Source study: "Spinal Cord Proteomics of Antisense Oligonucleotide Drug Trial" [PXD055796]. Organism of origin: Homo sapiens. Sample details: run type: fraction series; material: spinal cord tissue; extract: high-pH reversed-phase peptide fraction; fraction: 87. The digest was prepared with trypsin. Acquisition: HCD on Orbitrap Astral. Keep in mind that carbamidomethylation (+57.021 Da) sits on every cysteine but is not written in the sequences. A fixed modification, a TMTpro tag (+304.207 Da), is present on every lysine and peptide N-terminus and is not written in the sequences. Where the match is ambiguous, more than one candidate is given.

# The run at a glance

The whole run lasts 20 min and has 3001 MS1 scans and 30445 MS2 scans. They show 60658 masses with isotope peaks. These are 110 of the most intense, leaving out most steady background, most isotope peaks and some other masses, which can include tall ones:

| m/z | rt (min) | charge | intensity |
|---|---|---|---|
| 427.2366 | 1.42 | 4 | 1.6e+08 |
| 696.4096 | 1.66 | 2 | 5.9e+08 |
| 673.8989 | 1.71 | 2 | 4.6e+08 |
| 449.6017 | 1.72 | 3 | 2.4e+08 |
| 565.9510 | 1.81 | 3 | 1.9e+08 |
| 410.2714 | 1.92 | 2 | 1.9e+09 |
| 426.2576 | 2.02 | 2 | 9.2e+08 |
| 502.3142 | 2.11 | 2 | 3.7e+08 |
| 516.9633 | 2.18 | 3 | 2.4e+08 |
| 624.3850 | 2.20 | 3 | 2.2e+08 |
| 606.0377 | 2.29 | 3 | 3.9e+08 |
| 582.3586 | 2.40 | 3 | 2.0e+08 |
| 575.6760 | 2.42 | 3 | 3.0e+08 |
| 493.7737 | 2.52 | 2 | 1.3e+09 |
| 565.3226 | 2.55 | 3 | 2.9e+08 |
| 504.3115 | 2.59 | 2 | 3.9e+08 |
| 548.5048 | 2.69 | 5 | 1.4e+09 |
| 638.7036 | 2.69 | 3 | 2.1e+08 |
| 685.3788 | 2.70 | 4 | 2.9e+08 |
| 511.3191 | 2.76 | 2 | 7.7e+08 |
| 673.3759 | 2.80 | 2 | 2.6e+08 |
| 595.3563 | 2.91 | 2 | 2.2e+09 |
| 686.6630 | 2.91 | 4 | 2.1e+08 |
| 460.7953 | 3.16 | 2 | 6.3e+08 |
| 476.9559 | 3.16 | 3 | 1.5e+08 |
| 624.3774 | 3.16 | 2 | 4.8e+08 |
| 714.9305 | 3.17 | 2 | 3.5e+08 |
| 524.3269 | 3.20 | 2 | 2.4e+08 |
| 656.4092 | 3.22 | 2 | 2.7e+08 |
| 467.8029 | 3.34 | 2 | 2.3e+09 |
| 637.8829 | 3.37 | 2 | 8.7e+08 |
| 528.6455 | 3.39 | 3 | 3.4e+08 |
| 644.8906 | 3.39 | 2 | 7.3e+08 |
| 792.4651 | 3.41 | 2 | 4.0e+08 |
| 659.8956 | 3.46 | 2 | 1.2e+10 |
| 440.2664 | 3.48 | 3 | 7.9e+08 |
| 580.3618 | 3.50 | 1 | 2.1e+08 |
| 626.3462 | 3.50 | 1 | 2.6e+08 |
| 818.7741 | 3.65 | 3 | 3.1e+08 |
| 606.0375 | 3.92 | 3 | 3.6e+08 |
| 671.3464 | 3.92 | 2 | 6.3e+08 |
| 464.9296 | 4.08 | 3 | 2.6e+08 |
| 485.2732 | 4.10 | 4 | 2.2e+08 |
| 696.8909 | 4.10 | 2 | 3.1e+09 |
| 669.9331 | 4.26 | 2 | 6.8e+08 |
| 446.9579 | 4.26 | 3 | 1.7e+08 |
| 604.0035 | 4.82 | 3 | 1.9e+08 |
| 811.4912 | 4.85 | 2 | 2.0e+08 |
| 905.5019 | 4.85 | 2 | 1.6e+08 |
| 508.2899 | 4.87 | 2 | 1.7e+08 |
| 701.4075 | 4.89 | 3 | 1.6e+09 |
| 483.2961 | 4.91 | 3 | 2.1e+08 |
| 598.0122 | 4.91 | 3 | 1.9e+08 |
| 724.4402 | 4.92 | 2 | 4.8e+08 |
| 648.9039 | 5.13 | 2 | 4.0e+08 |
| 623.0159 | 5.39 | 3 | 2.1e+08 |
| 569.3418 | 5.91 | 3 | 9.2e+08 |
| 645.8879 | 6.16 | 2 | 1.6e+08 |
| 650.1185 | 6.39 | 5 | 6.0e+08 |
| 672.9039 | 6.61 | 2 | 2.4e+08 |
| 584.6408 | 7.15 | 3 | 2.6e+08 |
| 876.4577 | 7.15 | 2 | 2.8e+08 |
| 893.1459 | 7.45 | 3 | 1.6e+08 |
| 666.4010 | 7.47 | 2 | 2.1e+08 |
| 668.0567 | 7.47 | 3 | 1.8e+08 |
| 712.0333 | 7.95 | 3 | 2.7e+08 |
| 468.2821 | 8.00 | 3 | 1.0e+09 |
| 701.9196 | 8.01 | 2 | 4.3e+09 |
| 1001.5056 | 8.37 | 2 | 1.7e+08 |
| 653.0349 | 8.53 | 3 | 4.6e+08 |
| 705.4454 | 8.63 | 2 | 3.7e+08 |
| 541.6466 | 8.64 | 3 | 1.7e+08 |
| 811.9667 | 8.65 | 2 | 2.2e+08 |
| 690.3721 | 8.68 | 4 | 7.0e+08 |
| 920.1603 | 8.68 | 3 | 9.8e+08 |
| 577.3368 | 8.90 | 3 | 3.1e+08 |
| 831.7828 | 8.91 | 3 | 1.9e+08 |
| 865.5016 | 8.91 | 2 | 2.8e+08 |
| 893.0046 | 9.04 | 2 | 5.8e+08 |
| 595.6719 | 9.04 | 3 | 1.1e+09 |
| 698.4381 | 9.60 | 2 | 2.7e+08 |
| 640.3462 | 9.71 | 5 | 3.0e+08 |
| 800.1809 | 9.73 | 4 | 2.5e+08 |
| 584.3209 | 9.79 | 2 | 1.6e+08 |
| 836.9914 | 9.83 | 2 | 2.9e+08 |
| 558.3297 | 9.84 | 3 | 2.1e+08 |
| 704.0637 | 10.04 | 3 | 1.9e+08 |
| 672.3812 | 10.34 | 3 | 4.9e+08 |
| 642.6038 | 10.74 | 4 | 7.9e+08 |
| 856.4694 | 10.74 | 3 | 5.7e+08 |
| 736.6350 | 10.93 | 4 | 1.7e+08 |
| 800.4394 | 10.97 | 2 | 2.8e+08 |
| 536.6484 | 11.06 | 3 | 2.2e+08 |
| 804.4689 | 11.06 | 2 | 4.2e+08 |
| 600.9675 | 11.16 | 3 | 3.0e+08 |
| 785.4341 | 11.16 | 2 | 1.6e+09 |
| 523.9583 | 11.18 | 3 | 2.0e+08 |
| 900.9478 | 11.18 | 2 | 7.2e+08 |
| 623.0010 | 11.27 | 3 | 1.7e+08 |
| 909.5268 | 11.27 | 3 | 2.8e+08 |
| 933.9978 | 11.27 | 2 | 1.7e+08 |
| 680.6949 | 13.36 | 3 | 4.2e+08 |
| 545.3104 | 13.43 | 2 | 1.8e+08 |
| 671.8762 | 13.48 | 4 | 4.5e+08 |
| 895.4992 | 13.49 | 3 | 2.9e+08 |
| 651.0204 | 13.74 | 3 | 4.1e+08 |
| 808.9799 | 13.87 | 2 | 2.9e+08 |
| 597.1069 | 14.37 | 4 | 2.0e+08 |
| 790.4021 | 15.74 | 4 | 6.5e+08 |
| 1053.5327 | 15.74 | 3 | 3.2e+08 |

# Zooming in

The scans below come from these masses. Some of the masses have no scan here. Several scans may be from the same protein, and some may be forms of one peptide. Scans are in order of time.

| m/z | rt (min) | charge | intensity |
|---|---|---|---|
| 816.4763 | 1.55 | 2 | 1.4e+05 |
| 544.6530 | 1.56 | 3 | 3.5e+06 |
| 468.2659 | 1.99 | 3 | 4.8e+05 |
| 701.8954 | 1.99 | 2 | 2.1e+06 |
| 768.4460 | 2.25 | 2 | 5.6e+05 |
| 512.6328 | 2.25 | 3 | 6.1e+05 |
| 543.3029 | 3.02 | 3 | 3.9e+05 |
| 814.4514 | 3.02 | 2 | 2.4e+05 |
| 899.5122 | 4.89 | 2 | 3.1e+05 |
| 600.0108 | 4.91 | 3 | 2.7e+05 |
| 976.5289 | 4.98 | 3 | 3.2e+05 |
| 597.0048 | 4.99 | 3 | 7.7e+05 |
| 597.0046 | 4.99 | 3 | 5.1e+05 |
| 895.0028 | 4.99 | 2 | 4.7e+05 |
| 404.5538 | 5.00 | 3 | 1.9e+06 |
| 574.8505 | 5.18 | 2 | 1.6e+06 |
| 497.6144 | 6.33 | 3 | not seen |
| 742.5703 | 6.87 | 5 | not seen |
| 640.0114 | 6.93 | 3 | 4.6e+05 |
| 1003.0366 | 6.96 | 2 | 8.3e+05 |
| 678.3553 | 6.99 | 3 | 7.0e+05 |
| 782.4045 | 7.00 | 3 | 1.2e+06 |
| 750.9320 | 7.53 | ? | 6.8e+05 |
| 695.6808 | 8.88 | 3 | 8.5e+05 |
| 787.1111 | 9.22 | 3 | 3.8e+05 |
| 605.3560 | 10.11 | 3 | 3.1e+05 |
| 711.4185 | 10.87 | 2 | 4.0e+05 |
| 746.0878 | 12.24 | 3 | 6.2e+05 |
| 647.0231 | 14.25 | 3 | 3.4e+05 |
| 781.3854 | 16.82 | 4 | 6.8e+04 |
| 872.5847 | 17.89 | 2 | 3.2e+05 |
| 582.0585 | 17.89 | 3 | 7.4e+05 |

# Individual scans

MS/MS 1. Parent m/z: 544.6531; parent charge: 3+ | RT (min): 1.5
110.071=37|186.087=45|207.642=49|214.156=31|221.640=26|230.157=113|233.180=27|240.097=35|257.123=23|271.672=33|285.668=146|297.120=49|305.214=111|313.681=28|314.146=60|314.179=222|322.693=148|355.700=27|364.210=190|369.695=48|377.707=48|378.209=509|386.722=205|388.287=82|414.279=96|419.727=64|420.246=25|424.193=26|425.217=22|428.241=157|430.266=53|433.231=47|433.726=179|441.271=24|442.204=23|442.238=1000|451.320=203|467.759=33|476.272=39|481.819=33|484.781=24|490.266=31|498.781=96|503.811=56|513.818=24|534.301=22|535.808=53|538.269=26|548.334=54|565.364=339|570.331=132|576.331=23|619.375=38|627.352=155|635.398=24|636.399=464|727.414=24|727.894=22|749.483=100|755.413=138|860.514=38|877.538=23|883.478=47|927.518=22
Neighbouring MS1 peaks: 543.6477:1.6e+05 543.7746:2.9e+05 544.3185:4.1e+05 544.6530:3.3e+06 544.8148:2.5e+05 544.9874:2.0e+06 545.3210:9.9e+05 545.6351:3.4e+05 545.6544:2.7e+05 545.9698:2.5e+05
Labelled peaks:
451.32  y1
565.36  y2
636.40  y3
749.48  y4
877.54  y5
221.64  b1^2
570.33  b2
285.67  b2^2
627.35  b3
314.18  b3^2
755.41  b4
378.21  b4^2
883.48  b5
442.24  b5^2
498.78  b6^2
534.30  b7^2
548.33  y2-17
619.38  y3-17
860.51  y5-17
369.70  b4-17^2
433.23  b5-18^2
433.73  b5-17^2
490.27  b6-17^2
414.28  a1
727.41  a4
186.09  internal QG
257.12  internal QQ
314.15  internal QGQ
442.20  internal QGQQ
110.07  H immonium
305.21  intact tag
Sequence: HQGQQLANK
Est. probability: 0.99

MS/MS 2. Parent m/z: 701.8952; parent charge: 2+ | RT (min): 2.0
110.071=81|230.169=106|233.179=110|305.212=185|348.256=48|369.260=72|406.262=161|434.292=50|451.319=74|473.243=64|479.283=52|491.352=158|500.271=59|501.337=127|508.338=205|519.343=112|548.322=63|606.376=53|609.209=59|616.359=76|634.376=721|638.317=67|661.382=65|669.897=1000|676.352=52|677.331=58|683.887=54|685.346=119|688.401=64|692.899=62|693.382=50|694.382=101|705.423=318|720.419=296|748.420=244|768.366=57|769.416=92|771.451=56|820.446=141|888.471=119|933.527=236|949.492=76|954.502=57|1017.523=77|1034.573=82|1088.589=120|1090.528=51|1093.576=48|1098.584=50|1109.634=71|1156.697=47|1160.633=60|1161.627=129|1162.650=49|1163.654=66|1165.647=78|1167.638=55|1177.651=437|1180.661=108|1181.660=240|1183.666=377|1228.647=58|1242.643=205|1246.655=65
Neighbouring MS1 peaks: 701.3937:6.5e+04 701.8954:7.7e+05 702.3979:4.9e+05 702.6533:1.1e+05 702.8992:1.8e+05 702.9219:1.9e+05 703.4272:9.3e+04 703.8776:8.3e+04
Labelled peaks:
451.32  y1
508.34  y2
769.42  y4
406.26  b1
519.34  b2
634.38  b3
748.42  b4
434.29  y1-17
705.42  y4-64
820.45  y5-64
933.53  y6-64
501.34  b2-18
616.36  b3-18
888.47  b6-64
491.35  a2
606.38  a3
720.42  a4
669.90  precursor-64^2
692.90  precursor-18^2
693.38  precursor-17^2
305.21  intact tag
Sequence: TIDNM[+15.9949]GK
Est. probability: 0.99

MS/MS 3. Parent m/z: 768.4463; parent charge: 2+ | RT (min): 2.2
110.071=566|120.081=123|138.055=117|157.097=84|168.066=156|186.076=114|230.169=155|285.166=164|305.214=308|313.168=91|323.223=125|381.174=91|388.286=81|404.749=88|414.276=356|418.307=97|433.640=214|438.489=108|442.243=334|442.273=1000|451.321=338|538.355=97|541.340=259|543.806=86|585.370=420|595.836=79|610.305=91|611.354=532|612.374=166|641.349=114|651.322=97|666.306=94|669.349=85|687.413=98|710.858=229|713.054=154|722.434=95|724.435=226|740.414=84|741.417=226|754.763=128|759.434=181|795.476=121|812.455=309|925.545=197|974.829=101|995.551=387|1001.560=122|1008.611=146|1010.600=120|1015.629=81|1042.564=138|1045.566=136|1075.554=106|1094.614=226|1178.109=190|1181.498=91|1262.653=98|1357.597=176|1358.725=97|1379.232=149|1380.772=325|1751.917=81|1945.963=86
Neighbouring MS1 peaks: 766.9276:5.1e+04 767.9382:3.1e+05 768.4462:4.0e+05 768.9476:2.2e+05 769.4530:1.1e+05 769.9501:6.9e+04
Labelled peaks:
451.32  y1
611.35  y2
724.44  y3
795.48  y4
995.55  y6
1094.61  y7
442.27  b1
541.34  b2
612.37  b3
741.42  b4
812.46  b5
925.55  b6
414.28  a1
759.43  precursor-18^2
110.07  H immonium
305.21  intact tag
Sequence: HVAEAICK
Est. probability: 0.99

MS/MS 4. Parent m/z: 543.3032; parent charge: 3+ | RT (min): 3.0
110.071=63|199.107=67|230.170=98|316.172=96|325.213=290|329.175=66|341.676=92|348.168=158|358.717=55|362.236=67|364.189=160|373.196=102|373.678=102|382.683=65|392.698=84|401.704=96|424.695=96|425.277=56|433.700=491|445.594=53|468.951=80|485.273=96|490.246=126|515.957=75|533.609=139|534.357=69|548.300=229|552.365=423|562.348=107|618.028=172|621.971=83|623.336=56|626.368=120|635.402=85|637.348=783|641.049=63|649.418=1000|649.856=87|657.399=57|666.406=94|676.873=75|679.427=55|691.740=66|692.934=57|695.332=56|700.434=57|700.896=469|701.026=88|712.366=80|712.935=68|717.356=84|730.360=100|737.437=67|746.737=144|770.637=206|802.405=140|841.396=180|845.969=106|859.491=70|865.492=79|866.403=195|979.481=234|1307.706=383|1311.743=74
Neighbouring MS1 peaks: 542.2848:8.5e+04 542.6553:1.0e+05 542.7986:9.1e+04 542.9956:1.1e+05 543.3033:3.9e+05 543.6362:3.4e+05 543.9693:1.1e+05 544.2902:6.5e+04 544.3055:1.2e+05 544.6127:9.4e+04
Labelled peaks:
552.37  y2
649.42  y3
325.21  y3^2
362.24  b1
548.30  b3
695.33  b4
866.40  b6
979.48  b7
534.36  y2-18
Sequence: GADM[+15.9949]NGLPTK
Est. probability: 0.99

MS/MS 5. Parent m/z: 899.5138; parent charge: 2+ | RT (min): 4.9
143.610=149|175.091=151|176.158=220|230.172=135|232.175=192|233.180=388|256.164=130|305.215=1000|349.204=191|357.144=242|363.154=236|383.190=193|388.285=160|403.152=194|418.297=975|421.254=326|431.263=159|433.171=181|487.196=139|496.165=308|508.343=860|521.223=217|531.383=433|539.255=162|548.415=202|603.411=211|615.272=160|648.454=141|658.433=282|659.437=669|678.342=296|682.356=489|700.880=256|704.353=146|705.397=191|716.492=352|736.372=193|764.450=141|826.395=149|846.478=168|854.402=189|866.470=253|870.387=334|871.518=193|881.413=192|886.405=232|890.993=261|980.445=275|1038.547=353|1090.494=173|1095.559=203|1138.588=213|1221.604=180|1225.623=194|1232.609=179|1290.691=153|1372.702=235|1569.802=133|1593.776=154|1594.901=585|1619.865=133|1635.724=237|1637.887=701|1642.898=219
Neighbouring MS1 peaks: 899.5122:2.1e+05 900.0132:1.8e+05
Labelled peaks:
508.34  y2
1038.55  y7
418.30  b1
531.38  b2
659.44  b3
1290.69  b9
682.36  y10-17^2
890.99  precursor-17^2
305.22  intact tag
Sequence: LLQTGTEDQGK
Est. probability: 0.95

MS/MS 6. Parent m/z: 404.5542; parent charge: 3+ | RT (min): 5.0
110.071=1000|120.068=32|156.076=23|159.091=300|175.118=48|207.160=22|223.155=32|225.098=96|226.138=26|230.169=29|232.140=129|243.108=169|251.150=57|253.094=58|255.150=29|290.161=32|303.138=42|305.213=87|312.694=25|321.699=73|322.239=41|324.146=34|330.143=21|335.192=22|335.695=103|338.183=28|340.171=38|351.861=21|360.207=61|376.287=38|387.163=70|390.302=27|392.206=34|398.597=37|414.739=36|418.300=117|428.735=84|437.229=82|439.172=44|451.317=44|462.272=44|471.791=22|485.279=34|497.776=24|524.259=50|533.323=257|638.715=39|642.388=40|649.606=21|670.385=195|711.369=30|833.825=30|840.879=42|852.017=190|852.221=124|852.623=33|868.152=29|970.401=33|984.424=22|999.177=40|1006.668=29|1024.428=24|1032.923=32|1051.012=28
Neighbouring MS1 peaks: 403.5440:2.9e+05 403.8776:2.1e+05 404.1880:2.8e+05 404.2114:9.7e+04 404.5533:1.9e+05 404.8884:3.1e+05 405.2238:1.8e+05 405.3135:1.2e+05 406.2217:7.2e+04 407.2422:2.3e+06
Labelled peaks:
243.11  y2
340.17  y5^2
418.30  b1
533.32  b2
670.39  b3
335.70  b3^2
428.74  b4^2
485.28  b5^2
225.10  y2-18
338.18  y3-18
524.26  y4-18
390.30  a1
642.39  a3
223.16  internal IH-28
251.15  internal IH
253.09  internal DH
324.15  internal HW
437.23  internal HWI
439.17  internal DHW
110.07  H immonium
159.09  W immonium
305.21  intact tag
Sequence: LDHWIHS
Est. probability: 0.90

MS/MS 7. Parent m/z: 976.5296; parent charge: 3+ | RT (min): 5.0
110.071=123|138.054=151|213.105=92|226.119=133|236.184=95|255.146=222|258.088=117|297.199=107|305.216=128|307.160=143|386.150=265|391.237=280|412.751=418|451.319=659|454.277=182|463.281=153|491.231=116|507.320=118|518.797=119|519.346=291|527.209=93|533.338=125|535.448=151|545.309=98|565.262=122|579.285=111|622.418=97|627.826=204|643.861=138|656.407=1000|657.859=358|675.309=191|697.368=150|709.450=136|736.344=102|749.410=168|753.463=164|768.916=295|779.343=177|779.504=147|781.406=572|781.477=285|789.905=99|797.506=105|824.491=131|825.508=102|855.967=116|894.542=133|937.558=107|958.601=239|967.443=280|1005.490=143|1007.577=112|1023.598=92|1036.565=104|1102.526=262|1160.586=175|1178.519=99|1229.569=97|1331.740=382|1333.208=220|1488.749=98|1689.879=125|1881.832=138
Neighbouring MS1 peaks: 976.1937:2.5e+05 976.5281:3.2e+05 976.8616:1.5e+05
Labelled peaks:
451.32  y1
1023.60  y6
749.41  y10^2
519.35  b2
656.41  b3
753.46  b4
824.49  b5
412.75  b5^2
1036.57  b7
518.80  b7^2
1160.59  b19^2
545.31  b8-18^2
657.86  b10-18^2
386.15  internal QPC
110.07  H immonium
305.22  intact tag
Sequence: TLHPAPN[+0.9840]APQPCQVSSLSERK at M+1
Est. probability: 0.50

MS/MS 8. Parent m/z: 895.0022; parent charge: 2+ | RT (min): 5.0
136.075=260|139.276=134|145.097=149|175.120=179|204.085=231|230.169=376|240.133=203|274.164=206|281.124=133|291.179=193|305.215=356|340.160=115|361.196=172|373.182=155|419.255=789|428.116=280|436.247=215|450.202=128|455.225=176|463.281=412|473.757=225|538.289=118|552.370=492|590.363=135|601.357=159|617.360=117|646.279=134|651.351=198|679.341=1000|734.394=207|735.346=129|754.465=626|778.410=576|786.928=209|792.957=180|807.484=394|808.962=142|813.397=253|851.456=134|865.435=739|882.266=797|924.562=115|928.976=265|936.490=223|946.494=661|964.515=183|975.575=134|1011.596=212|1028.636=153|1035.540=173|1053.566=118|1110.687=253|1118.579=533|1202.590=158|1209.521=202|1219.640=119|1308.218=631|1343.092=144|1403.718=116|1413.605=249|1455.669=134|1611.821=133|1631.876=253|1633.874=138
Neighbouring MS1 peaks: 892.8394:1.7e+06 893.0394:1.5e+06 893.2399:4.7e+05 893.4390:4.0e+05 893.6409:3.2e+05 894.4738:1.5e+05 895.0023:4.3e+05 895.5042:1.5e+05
Labelled peaks:
552.37  y2
754.47  y4
924.56  y6
1011.60  y7
1110.69  y8
419.26  b1
679.34  b3
778.41  b4
865.44  b5
964.52  b6
1035.54  b7
807.48  y5-18
946.49  b6-18
1118.58  b8-18
1219.64  b9-18
651.35  a3
305.22  intact tag
Sequence: NMEVSVATTTK
Est. probability: 0.99

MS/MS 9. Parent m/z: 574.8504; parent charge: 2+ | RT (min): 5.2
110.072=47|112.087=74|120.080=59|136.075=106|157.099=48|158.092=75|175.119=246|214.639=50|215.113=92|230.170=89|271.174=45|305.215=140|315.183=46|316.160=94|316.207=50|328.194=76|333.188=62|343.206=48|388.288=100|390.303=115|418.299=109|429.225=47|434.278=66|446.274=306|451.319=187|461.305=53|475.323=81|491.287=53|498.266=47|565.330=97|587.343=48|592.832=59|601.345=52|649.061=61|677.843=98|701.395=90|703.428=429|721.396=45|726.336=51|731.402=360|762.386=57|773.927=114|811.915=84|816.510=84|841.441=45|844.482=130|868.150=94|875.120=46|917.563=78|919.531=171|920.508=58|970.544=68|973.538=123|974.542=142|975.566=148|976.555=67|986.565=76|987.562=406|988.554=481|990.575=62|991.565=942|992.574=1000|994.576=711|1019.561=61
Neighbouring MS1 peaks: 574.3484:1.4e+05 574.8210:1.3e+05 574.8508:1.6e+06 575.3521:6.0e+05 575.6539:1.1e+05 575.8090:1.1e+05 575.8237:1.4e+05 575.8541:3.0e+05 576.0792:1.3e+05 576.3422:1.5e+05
Labelled peaks:
175.12  y1
333.19  y3
446.27  y4
731.40  y7
418.30  b1
475.32  b2
703.43  b4
816.51  b5
917.56  b6
158.09  y1-17
215.11  y2-17
315.18  y3-18
316.16  y3-17
214.64  y4-18^2
390.30  a1
112.09  R-17 immonium
305.22  intact tag
Sequence: IGVELTGR
Est. probability: 0.99

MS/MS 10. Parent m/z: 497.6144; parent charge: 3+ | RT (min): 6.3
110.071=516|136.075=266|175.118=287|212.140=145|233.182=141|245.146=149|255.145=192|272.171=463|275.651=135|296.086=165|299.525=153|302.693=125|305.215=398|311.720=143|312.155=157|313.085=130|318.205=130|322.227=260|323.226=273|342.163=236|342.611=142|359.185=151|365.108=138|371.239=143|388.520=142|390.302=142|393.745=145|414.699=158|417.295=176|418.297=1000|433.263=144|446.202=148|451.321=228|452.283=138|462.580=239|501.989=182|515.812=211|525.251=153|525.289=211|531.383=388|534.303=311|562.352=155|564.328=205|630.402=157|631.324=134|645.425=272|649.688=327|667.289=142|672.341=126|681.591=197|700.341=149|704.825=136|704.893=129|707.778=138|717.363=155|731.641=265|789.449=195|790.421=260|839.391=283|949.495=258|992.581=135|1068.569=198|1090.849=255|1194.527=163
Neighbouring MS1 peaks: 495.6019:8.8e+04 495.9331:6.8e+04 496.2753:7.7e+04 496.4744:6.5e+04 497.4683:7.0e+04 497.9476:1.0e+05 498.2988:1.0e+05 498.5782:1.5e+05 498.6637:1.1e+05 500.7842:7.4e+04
Labelled peaks:
175.12  y1
272.17  y2
371.24  y3
534.30  y4
717.36  y6
359.19  y6^2
418.30  b1
531.38  b2
645.43  b3
255.15  y2-17
700.34  y6-17
414.70  y7-18^2
390.30  a1
446.20  internal NS[-18.0106]YV
136.08  Y immonium
305.22  intact tag
Sequence: LLNENS[-18.0106]YVPR
Est. probability: 0.85

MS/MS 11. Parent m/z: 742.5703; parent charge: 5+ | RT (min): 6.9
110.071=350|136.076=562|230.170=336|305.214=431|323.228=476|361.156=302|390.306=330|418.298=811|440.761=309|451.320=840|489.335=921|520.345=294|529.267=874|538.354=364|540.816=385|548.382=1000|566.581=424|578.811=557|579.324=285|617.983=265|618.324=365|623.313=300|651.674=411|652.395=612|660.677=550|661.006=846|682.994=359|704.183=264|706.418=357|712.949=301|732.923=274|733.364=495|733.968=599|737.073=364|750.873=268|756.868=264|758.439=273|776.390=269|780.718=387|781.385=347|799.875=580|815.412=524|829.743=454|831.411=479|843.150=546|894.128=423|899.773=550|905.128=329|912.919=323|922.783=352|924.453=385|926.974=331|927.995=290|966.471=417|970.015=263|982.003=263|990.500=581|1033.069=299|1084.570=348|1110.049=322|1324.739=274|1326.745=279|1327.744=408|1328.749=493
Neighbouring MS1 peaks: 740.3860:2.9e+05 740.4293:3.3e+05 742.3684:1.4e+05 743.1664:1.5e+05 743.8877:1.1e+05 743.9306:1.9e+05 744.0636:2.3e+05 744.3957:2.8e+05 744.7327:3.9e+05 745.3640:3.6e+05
Labelled peaks: -
Sequence: unknown

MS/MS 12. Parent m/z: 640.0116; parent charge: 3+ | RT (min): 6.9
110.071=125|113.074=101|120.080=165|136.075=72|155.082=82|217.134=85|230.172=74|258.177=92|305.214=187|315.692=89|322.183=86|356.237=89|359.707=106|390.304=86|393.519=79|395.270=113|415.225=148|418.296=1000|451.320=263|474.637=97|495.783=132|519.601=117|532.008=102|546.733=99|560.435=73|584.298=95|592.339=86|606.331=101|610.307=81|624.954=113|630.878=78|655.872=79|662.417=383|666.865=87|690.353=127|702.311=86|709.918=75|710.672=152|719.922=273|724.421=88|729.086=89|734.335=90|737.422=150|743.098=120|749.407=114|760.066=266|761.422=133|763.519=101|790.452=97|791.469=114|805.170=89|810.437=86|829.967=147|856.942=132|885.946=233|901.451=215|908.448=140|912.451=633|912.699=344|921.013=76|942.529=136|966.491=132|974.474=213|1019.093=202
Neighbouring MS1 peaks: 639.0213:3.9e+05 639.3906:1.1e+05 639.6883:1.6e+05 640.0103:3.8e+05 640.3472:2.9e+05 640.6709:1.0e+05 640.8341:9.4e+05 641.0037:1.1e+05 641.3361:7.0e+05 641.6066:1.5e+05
Labelled peaks:
451.32  y1
418.30  b1
662.42  b3
791.47  b4
390.30  a1
702.31  internal PFEQAE
120.08  F immonium
305.21  intact tag
Sequence: LPFEQAESNM[+15.9949]K
Est. probability: 0.90

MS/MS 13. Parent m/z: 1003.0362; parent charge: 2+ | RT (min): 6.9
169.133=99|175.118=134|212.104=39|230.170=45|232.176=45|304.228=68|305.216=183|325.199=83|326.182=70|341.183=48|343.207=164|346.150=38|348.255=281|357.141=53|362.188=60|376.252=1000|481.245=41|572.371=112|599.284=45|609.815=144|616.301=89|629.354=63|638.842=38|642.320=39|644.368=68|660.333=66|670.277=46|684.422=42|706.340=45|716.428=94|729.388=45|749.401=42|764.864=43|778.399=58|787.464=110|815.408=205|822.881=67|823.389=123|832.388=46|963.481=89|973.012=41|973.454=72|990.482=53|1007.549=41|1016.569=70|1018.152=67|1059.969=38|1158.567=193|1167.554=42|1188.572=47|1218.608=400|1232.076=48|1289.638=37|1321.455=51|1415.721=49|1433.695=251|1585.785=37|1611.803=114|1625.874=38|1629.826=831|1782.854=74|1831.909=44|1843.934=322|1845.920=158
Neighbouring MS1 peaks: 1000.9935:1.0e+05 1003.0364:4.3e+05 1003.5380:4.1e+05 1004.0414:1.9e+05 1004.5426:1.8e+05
Labelled peaks:
175.12  y1
343.21  y3
616.30  y6
729.39  y7
963.48  y9
1218.61  y12
609.82  y12^2
1289.64  y13
1433.70  y15
1629.83  y17
815.41  y17^2
376.25  b1
572.37  b3
716.43  b5
787.46  b6
325.20  y3-18
326.18  y3-17
599.28  y6-17
1611.80  y17-18
348.26  a1
341.18  internal PVGS
305.22  intact tag
Sequence: APVGSAPGTSFLGSEPAR
Est. probability: 0.99

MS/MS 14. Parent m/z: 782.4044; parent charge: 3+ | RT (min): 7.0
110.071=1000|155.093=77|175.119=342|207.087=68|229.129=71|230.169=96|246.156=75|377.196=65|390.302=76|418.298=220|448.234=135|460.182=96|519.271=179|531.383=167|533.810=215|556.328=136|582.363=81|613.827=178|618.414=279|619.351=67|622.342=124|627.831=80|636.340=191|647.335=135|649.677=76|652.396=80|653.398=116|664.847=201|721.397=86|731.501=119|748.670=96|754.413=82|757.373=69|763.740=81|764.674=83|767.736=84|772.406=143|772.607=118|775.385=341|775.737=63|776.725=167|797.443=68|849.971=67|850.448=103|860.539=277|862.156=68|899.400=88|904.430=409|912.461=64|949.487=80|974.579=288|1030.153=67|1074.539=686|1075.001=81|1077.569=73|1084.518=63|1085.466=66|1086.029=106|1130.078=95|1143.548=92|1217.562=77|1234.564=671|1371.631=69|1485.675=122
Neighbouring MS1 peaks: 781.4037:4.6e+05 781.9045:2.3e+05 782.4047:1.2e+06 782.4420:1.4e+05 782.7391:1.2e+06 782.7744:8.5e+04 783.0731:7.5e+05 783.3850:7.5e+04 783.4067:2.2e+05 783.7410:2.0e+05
Labelled peaks:
175.12  y1
246.16  y2
377.20  y3
448.23  y4
519.27  y5
647.34  y6
775.39  y7
904.43  y8
1074.54  y10
1234.56  y11
1371.63  y12
1485.68  y13
418.30  b1
531.38  b2
618.41  b3
731.50  b4
860.54  b5
974.58  b6
556.33  b7^2
636.34  b8^2
664.85  b9^2
721.40  b10^2
949.49  b14^2
229.13  y2-17
899.40  y16-17^2
627.83  b8-17^2
390.30  a1
776.73  precursor-17^3
460.18  internal CGLE
110.07  H immonium
Sequence: ILSLENHCGLEQQAAMAR
Est. probability: 0.99

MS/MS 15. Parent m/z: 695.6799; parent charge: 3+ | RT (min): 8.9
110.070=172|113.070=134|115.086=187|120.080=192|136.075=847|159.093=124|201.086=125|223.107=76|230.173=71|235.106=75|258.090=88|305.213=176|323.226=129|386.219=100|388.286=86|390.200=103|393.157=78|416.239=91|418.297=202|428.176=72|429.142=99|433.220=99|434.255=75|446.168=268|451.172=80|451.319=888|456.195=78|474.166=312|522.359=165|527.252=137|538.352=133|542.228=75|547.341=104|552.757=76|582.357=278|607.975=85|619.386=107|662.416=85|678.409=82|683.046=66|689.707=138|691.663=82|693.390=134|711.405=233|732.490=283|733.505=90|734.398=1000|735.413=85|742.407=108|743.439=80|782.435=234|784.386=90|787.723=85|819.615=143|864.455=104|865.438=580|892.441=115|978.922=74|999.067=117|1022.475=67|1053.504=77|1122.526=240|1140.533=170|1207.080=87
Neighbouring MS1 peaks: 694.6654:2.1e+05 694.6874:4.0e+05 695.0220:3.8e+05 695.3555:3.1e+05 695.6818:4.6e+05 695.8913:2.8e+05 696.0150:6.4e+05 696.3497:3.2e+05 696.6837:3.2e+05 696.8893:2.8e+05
Labelled peaks:
451.32  y1
582.36  y2
711.41  y3
782.44  y4
418.30  b1
734.40  b4
865.44  b5
1053.50  b7
1140.53  b8
693.39  y3-18
1122.53  b8-18
201.09  internal AE
235.11  internal YA
136.08  Y immonium
305.21  intact tag
Sequence: LSNDMMGSYAEMK
Est. probability: 0.99

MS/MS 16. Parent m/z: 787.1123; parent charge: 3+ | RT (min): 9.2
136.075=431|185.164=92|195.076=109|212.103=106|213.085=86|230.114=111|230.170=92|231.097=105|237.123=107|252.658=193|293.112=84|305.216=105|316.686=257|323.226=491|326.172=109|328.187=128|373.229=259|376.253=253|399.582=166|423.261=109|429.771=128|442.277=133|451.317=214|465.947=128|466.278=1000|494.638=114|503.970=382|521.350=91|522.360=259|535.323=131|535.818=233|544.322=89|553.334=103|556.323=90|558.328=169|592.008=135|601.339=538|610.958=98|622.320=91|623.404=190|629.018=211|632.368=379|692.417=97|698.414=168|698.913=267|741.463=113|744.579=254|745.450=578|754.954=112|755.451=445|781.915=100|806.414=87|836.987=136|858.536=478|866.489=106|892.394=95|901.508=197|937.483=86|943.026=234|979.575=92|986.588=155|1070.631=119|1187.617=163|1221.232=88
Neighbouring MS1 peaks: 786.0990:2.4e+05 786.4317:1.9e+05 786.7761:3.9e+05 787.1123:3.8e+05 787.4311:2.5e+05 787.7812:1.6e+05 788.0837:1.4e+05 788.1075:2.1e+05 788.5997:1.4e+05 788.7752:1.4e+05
Labelled peaks:
451.32  y1
522.36  y2
623.40  y3
866.49  y5
979.58  y6
376.25  b1
632.37  b3
745.45  b4
858.54  b5
986.59  b6
136.08  Y immonium
305.22  intact tag
Sequence: AQQLIQTYELNETAK at M+1
Est. probability: 0.99

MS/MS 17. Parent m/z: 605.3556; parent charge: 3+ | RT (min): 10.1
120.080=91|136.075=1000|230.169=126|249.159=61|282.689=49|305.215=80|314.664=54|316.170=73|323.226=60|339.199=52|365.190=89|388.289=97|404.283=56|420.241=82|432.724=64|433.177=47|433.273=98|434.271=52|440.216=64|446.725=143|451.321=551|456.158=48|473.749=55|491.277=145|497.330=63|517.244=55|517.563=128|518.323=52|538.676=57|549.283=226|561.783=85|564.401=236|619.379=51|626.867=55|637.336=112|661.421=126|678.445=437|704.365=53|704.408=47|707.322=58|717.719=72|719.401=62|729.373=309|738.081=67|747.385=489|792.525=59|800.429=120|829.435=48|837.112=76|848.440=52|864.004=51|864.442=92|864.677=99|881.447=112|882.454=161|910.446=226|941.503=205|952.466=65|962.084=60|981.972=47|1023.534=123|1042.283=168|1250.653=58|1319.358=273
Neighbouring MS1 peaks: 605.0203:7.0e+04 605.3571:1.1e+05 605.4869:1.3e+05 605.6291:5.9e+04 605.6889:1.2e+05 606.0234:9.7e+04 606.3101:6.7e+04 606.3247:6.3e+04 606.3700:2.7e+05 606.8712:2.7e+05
Labelled peaks:
451.32  y1
564.40  y2
678.45  y3
420.24  b1
549.28  b2
747.39  b4
910.45  b5
1023.53  b6
1250.65  b8
661.42  y3-17
729.37  b4-18
882.45  a5
136.08  Y immonium
305.22  intact tag
Sequence: DEPTYILNIK
Est. probability: 0.99

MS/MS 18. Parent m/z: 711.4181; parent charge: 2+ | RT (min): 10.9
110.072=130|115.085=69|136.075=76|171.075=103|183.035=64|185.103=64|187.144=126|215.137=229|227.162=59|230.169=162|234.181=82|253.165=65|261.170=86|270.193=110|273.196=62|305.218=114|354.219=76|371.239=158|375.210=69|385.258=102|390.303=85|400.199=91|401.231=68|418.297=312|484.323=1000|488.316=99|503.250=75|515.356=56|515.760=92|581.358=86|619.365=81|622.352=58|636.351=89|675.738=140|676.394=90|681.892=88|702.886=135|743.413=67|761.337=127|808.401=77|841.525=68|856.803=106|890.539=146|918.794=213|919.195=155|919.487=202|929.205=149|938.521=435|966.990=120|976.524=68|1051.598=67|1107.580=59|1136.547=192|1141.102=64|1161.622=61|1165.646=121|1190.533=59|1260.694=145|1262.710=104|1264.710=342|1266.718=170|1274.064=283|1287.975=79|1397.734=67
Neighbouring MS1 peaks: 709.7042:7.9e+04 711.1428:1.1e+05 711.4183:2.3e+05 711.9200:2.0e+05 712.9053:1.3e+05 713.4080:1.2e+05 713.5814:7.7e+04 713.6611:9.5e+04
Labelled peaks:
215.14  y2
371.24  y3
484.32  y4
418.30  b1
581.36  b2
938.52  b5
1051.60  b6
390.30  a1
136.08  Y immonium
Sequence: IYELDLRPV
Est. probability: 0.98

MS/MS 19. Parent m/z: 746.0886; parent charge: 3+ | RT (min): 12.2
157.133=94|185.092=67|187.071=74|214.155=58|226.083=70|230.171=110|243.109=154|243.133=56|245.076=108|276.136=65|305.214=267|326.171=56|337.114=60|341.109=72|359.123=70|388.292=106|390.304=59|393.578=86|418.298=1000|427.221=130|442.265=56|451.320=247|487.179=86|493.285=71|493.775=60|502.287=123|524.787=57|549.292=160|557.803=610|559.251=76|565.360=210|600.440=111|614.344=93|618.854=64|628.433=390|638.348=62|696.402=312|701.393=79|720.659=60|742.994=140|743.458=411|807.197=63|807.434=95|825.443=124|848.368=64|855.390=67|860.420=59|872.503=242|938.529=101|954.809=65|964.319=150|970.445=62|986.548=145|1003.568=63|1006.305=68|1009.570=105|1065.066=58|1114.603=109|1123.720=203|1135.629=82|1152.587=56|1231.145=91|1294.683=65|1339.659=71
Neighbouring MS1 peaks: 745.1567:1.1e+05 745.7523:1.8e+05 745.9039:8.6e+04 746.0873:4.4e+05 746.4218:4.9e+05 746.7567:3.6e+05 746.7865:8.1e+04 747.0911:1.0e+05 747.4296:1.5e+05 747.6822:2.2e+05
Labelled peaks:
451.32  y1
565.36  y2
696.40  y3
825.44  y4
938.53  y5
1009.57  y6
418.30  b1
628.43  b3
743.46  b4
872.50  b5
986.55  b6
1114.60  b7
807.43  y4-18
390.30  a1
600.44  a3
243.11  internal NQ
243.13  internal LE
245.08  internal DE
326.17  internal PID
487.18  internal DENQ
305.21  intact tag
Sequence: LPIDENQLALEMNK
Est. probability: 0.99

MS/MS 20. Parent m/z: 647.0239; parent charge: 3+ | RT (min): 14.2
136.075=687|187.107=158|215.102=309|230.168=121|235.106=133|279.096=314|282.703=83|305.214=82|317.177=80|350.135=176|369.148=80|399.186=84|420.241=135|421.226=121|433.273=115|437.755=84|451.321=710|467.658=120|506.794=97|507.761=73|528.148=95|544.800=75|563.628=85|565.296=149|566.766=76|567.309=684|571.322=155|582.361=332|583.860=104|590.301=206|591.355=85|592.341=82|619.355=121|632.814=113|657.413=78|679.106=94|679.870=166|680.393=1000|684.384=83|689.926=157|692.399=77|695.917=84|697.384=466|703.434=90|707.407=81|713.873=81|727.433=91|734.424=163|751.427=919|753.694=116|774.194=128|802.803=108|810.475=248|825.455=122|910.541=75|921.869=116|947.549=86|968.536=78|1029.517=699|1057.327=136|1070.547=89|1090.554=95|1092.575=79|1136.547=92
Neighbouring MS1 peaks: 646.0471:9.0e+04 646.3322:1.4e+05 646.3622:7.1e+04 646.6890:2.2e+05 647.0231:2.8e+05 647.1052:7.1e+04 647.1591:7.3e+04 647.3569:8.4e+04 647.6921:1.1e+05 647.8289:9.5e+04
Labelled peaks: -
Sequence: no peptide assigned

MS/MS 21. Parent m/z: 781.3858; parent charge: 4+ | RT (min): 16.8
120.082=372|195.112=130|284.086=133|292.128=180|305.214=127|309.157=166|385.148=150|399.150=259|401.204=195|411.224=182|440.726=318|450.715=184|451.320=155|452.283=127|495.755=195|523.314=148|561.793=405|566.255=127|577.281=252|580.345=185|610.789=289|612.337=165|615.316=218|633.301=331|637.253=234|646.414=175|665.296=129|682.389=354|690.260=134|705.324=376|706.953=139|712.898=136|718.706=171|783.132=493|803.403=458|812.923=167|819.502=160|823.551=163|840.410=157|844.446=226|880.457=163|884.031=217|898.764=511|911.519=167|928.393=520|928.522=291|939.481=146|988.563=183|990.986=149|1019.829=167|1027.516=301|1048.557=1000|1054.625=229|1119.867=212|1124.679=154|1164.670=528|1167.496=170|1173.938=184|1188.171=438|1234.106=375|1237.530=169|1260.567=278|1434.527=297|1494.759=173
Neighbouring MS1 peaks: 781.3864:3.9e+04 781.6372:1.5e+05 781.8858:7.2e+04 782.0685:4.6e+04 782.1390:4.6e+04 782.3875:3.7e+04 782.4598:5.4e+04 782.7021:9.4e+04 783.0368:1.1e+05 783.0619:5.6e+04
Labelled peaks:
1237.53  y10
452.28  b1
580.35  b2
1027.52  b6
1260.57  y11-64
120.08  F immonium
305.21  intact tag
Sequence: FQQDGFLVLEGFLSAEECVAM[+15.9949]QQR
Est. probability: 0.60

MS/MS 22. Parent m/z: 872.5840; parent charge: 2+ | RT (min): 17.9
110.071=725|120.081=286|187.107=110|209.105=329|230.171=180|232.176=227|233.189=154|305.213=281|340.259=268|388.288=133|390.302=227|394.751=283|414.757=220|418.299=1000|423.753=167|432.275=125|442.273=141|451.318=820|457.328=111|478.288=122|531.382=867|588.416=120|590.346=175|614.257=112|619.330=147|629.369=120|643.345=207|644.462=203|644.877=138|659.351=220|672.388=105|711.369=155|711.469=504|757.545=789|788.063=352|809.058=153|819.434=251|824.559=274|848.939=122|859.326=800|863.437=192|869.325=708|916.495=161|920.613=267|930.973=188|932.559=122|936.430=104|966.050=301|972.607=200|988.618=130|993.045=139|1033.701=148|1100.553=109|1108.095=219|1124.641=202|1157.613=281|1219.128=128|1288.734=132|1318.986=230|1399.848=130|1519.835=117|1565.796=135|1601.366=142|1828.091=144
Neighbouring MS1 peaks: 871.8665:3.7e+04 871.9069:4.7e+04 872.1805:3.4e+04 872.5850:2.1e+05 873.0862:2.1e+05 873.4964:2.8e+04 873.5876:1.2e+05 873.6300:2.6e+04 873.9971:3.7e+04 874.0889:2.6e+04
Labelled peaks:
451.32  y1
711.47  y3
824.56  y4
418.30  b1
531.38  b2
644.46  b3
757.55  b4
920.61  b5
1033.70  b6
390.30  a1
340.26  internal ILL
120.08  F immonium
305.21  intact tag
Sequence: IILLYIFLK
Est. probability: 0.99

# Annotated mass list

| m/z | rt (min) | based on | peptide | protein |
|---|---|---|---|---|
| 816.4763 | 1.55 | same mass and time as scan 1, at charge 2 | HQGQQLANK | ARHGAP5 |
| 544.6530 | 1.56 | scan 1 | HQGQQLANK | ARHGAP5 |
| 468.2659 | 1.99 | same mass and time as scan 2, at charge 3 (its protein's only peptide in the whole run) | TIDNM[+15.9949]GK | MAOA (rests on one peptide) |
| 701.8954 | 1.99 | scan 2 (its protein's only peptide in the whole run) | TIDNM[+15.9949]GK | MAOA (rests on one peptide) |
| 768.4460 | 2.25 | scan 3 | HVAEAICK | APOB |
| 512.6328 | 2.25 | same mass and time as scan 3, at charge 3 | HVAEAICK | APOB |
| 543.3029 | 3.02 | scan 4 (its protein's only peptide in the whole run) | GADM[+15.9949]NGLPTK | C18orf32 (rests on one peptide) |
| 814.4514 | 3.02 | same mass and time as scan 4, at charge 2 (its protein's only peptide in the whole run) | GADM[+15.9949]NGLPTK | C18orf32 (rests on one peptide) |
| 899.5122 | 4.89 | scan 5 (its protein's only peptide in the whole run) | LLQTGTEDQGK | GFAP (rests on one peptide) |
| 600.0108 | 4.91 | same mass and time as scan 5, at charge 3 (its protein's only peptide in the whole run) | LLQTGTEDQGK | GFAP (rests on one peptide) |
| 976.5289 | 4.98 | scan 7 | TLHPAPN[+0.9840]APQPCQVSSLSERK at M+1 (uncertain) | PLCD3, if the peptide is right |
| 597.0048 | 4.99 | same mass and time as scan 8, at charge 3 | NMEVSVATTTK | APOB |
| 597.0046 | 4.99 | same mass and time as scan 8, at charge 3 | NMEVSVATTTK | APOB |
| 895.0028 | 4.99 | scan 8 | NMEVSVATTTK | APOB |
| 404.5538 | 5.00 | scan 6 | LDHWIHS | PLCD3 |
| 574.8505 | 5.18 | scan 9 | IGVELTGR | APOB |
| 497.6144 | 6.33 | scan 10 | LLNENS[-18.0106]YVPR | TFRC |
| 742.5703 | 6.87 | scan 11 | not assigned | - |
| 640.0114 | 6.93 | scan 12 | LPFEQAESNM[+15.9949]K | VPS11 |
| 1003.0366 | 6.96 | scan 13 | APVGSAPGTSFLGSEPAR | PHYHD1 |
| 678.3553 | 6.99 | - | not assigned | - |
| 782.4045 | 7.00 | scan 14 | ILSLENHCGLEQQAAMAR | PLCD3 |
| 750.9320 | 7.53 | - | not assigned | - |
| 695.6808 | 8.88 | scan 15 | LSNDMMGSYAEMK | APOB |
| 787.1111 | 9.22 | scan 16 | AQQLIQTYELNETAK at M+1 | PLCD3 |
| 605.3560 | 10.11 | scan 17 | DEPTYILNIK | APOB |
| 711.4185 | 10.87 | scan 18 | IYELDLRPV | ARHGAP5 |
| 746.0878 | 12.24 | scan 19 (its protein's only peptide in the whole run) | LPIDENQLALEMNK | MME (rests on one peptide) |
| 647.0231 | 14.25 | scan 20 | not assigned | - |
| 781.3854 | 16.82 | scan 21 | FQQDGFLVLEGFLSAEECVAM[+15.9949]QQR (uncertain) | PHYHD1, if the peptide is right |
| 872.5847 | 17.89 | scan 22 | IILLYIFLK | STXBP1 |
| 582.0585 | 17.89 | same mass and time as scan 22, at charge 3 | IILLYIFLK | STXBP1 |

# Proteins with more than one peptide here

- Scans 1 and 18: 2 peptides of Rho GTPase-activating protein 5 (ARHGAP5, Q13017). These scans cover residues 629-637 and 716-724 of its 1502 residues.
- Scans 3, 8, 9, 15 and 17: 5 peptides of Apolipoprotein B-100 (APOB, P04114). These scans cover residues 148-157, 255-262, 1738-1750, 2005-2012 and 3420-3430 of its 4563 residues.
- Scans 6, 14 and 16: 3 peptides of 1-phosphatidylinositol 4,5-bisphosphate phosphodiesterase delta-3 (PLCD3, Q8N3E9). These scans cover residues 183-189, 292-306 and 427-444 of its 789 residues. Scan 7 may belong here too.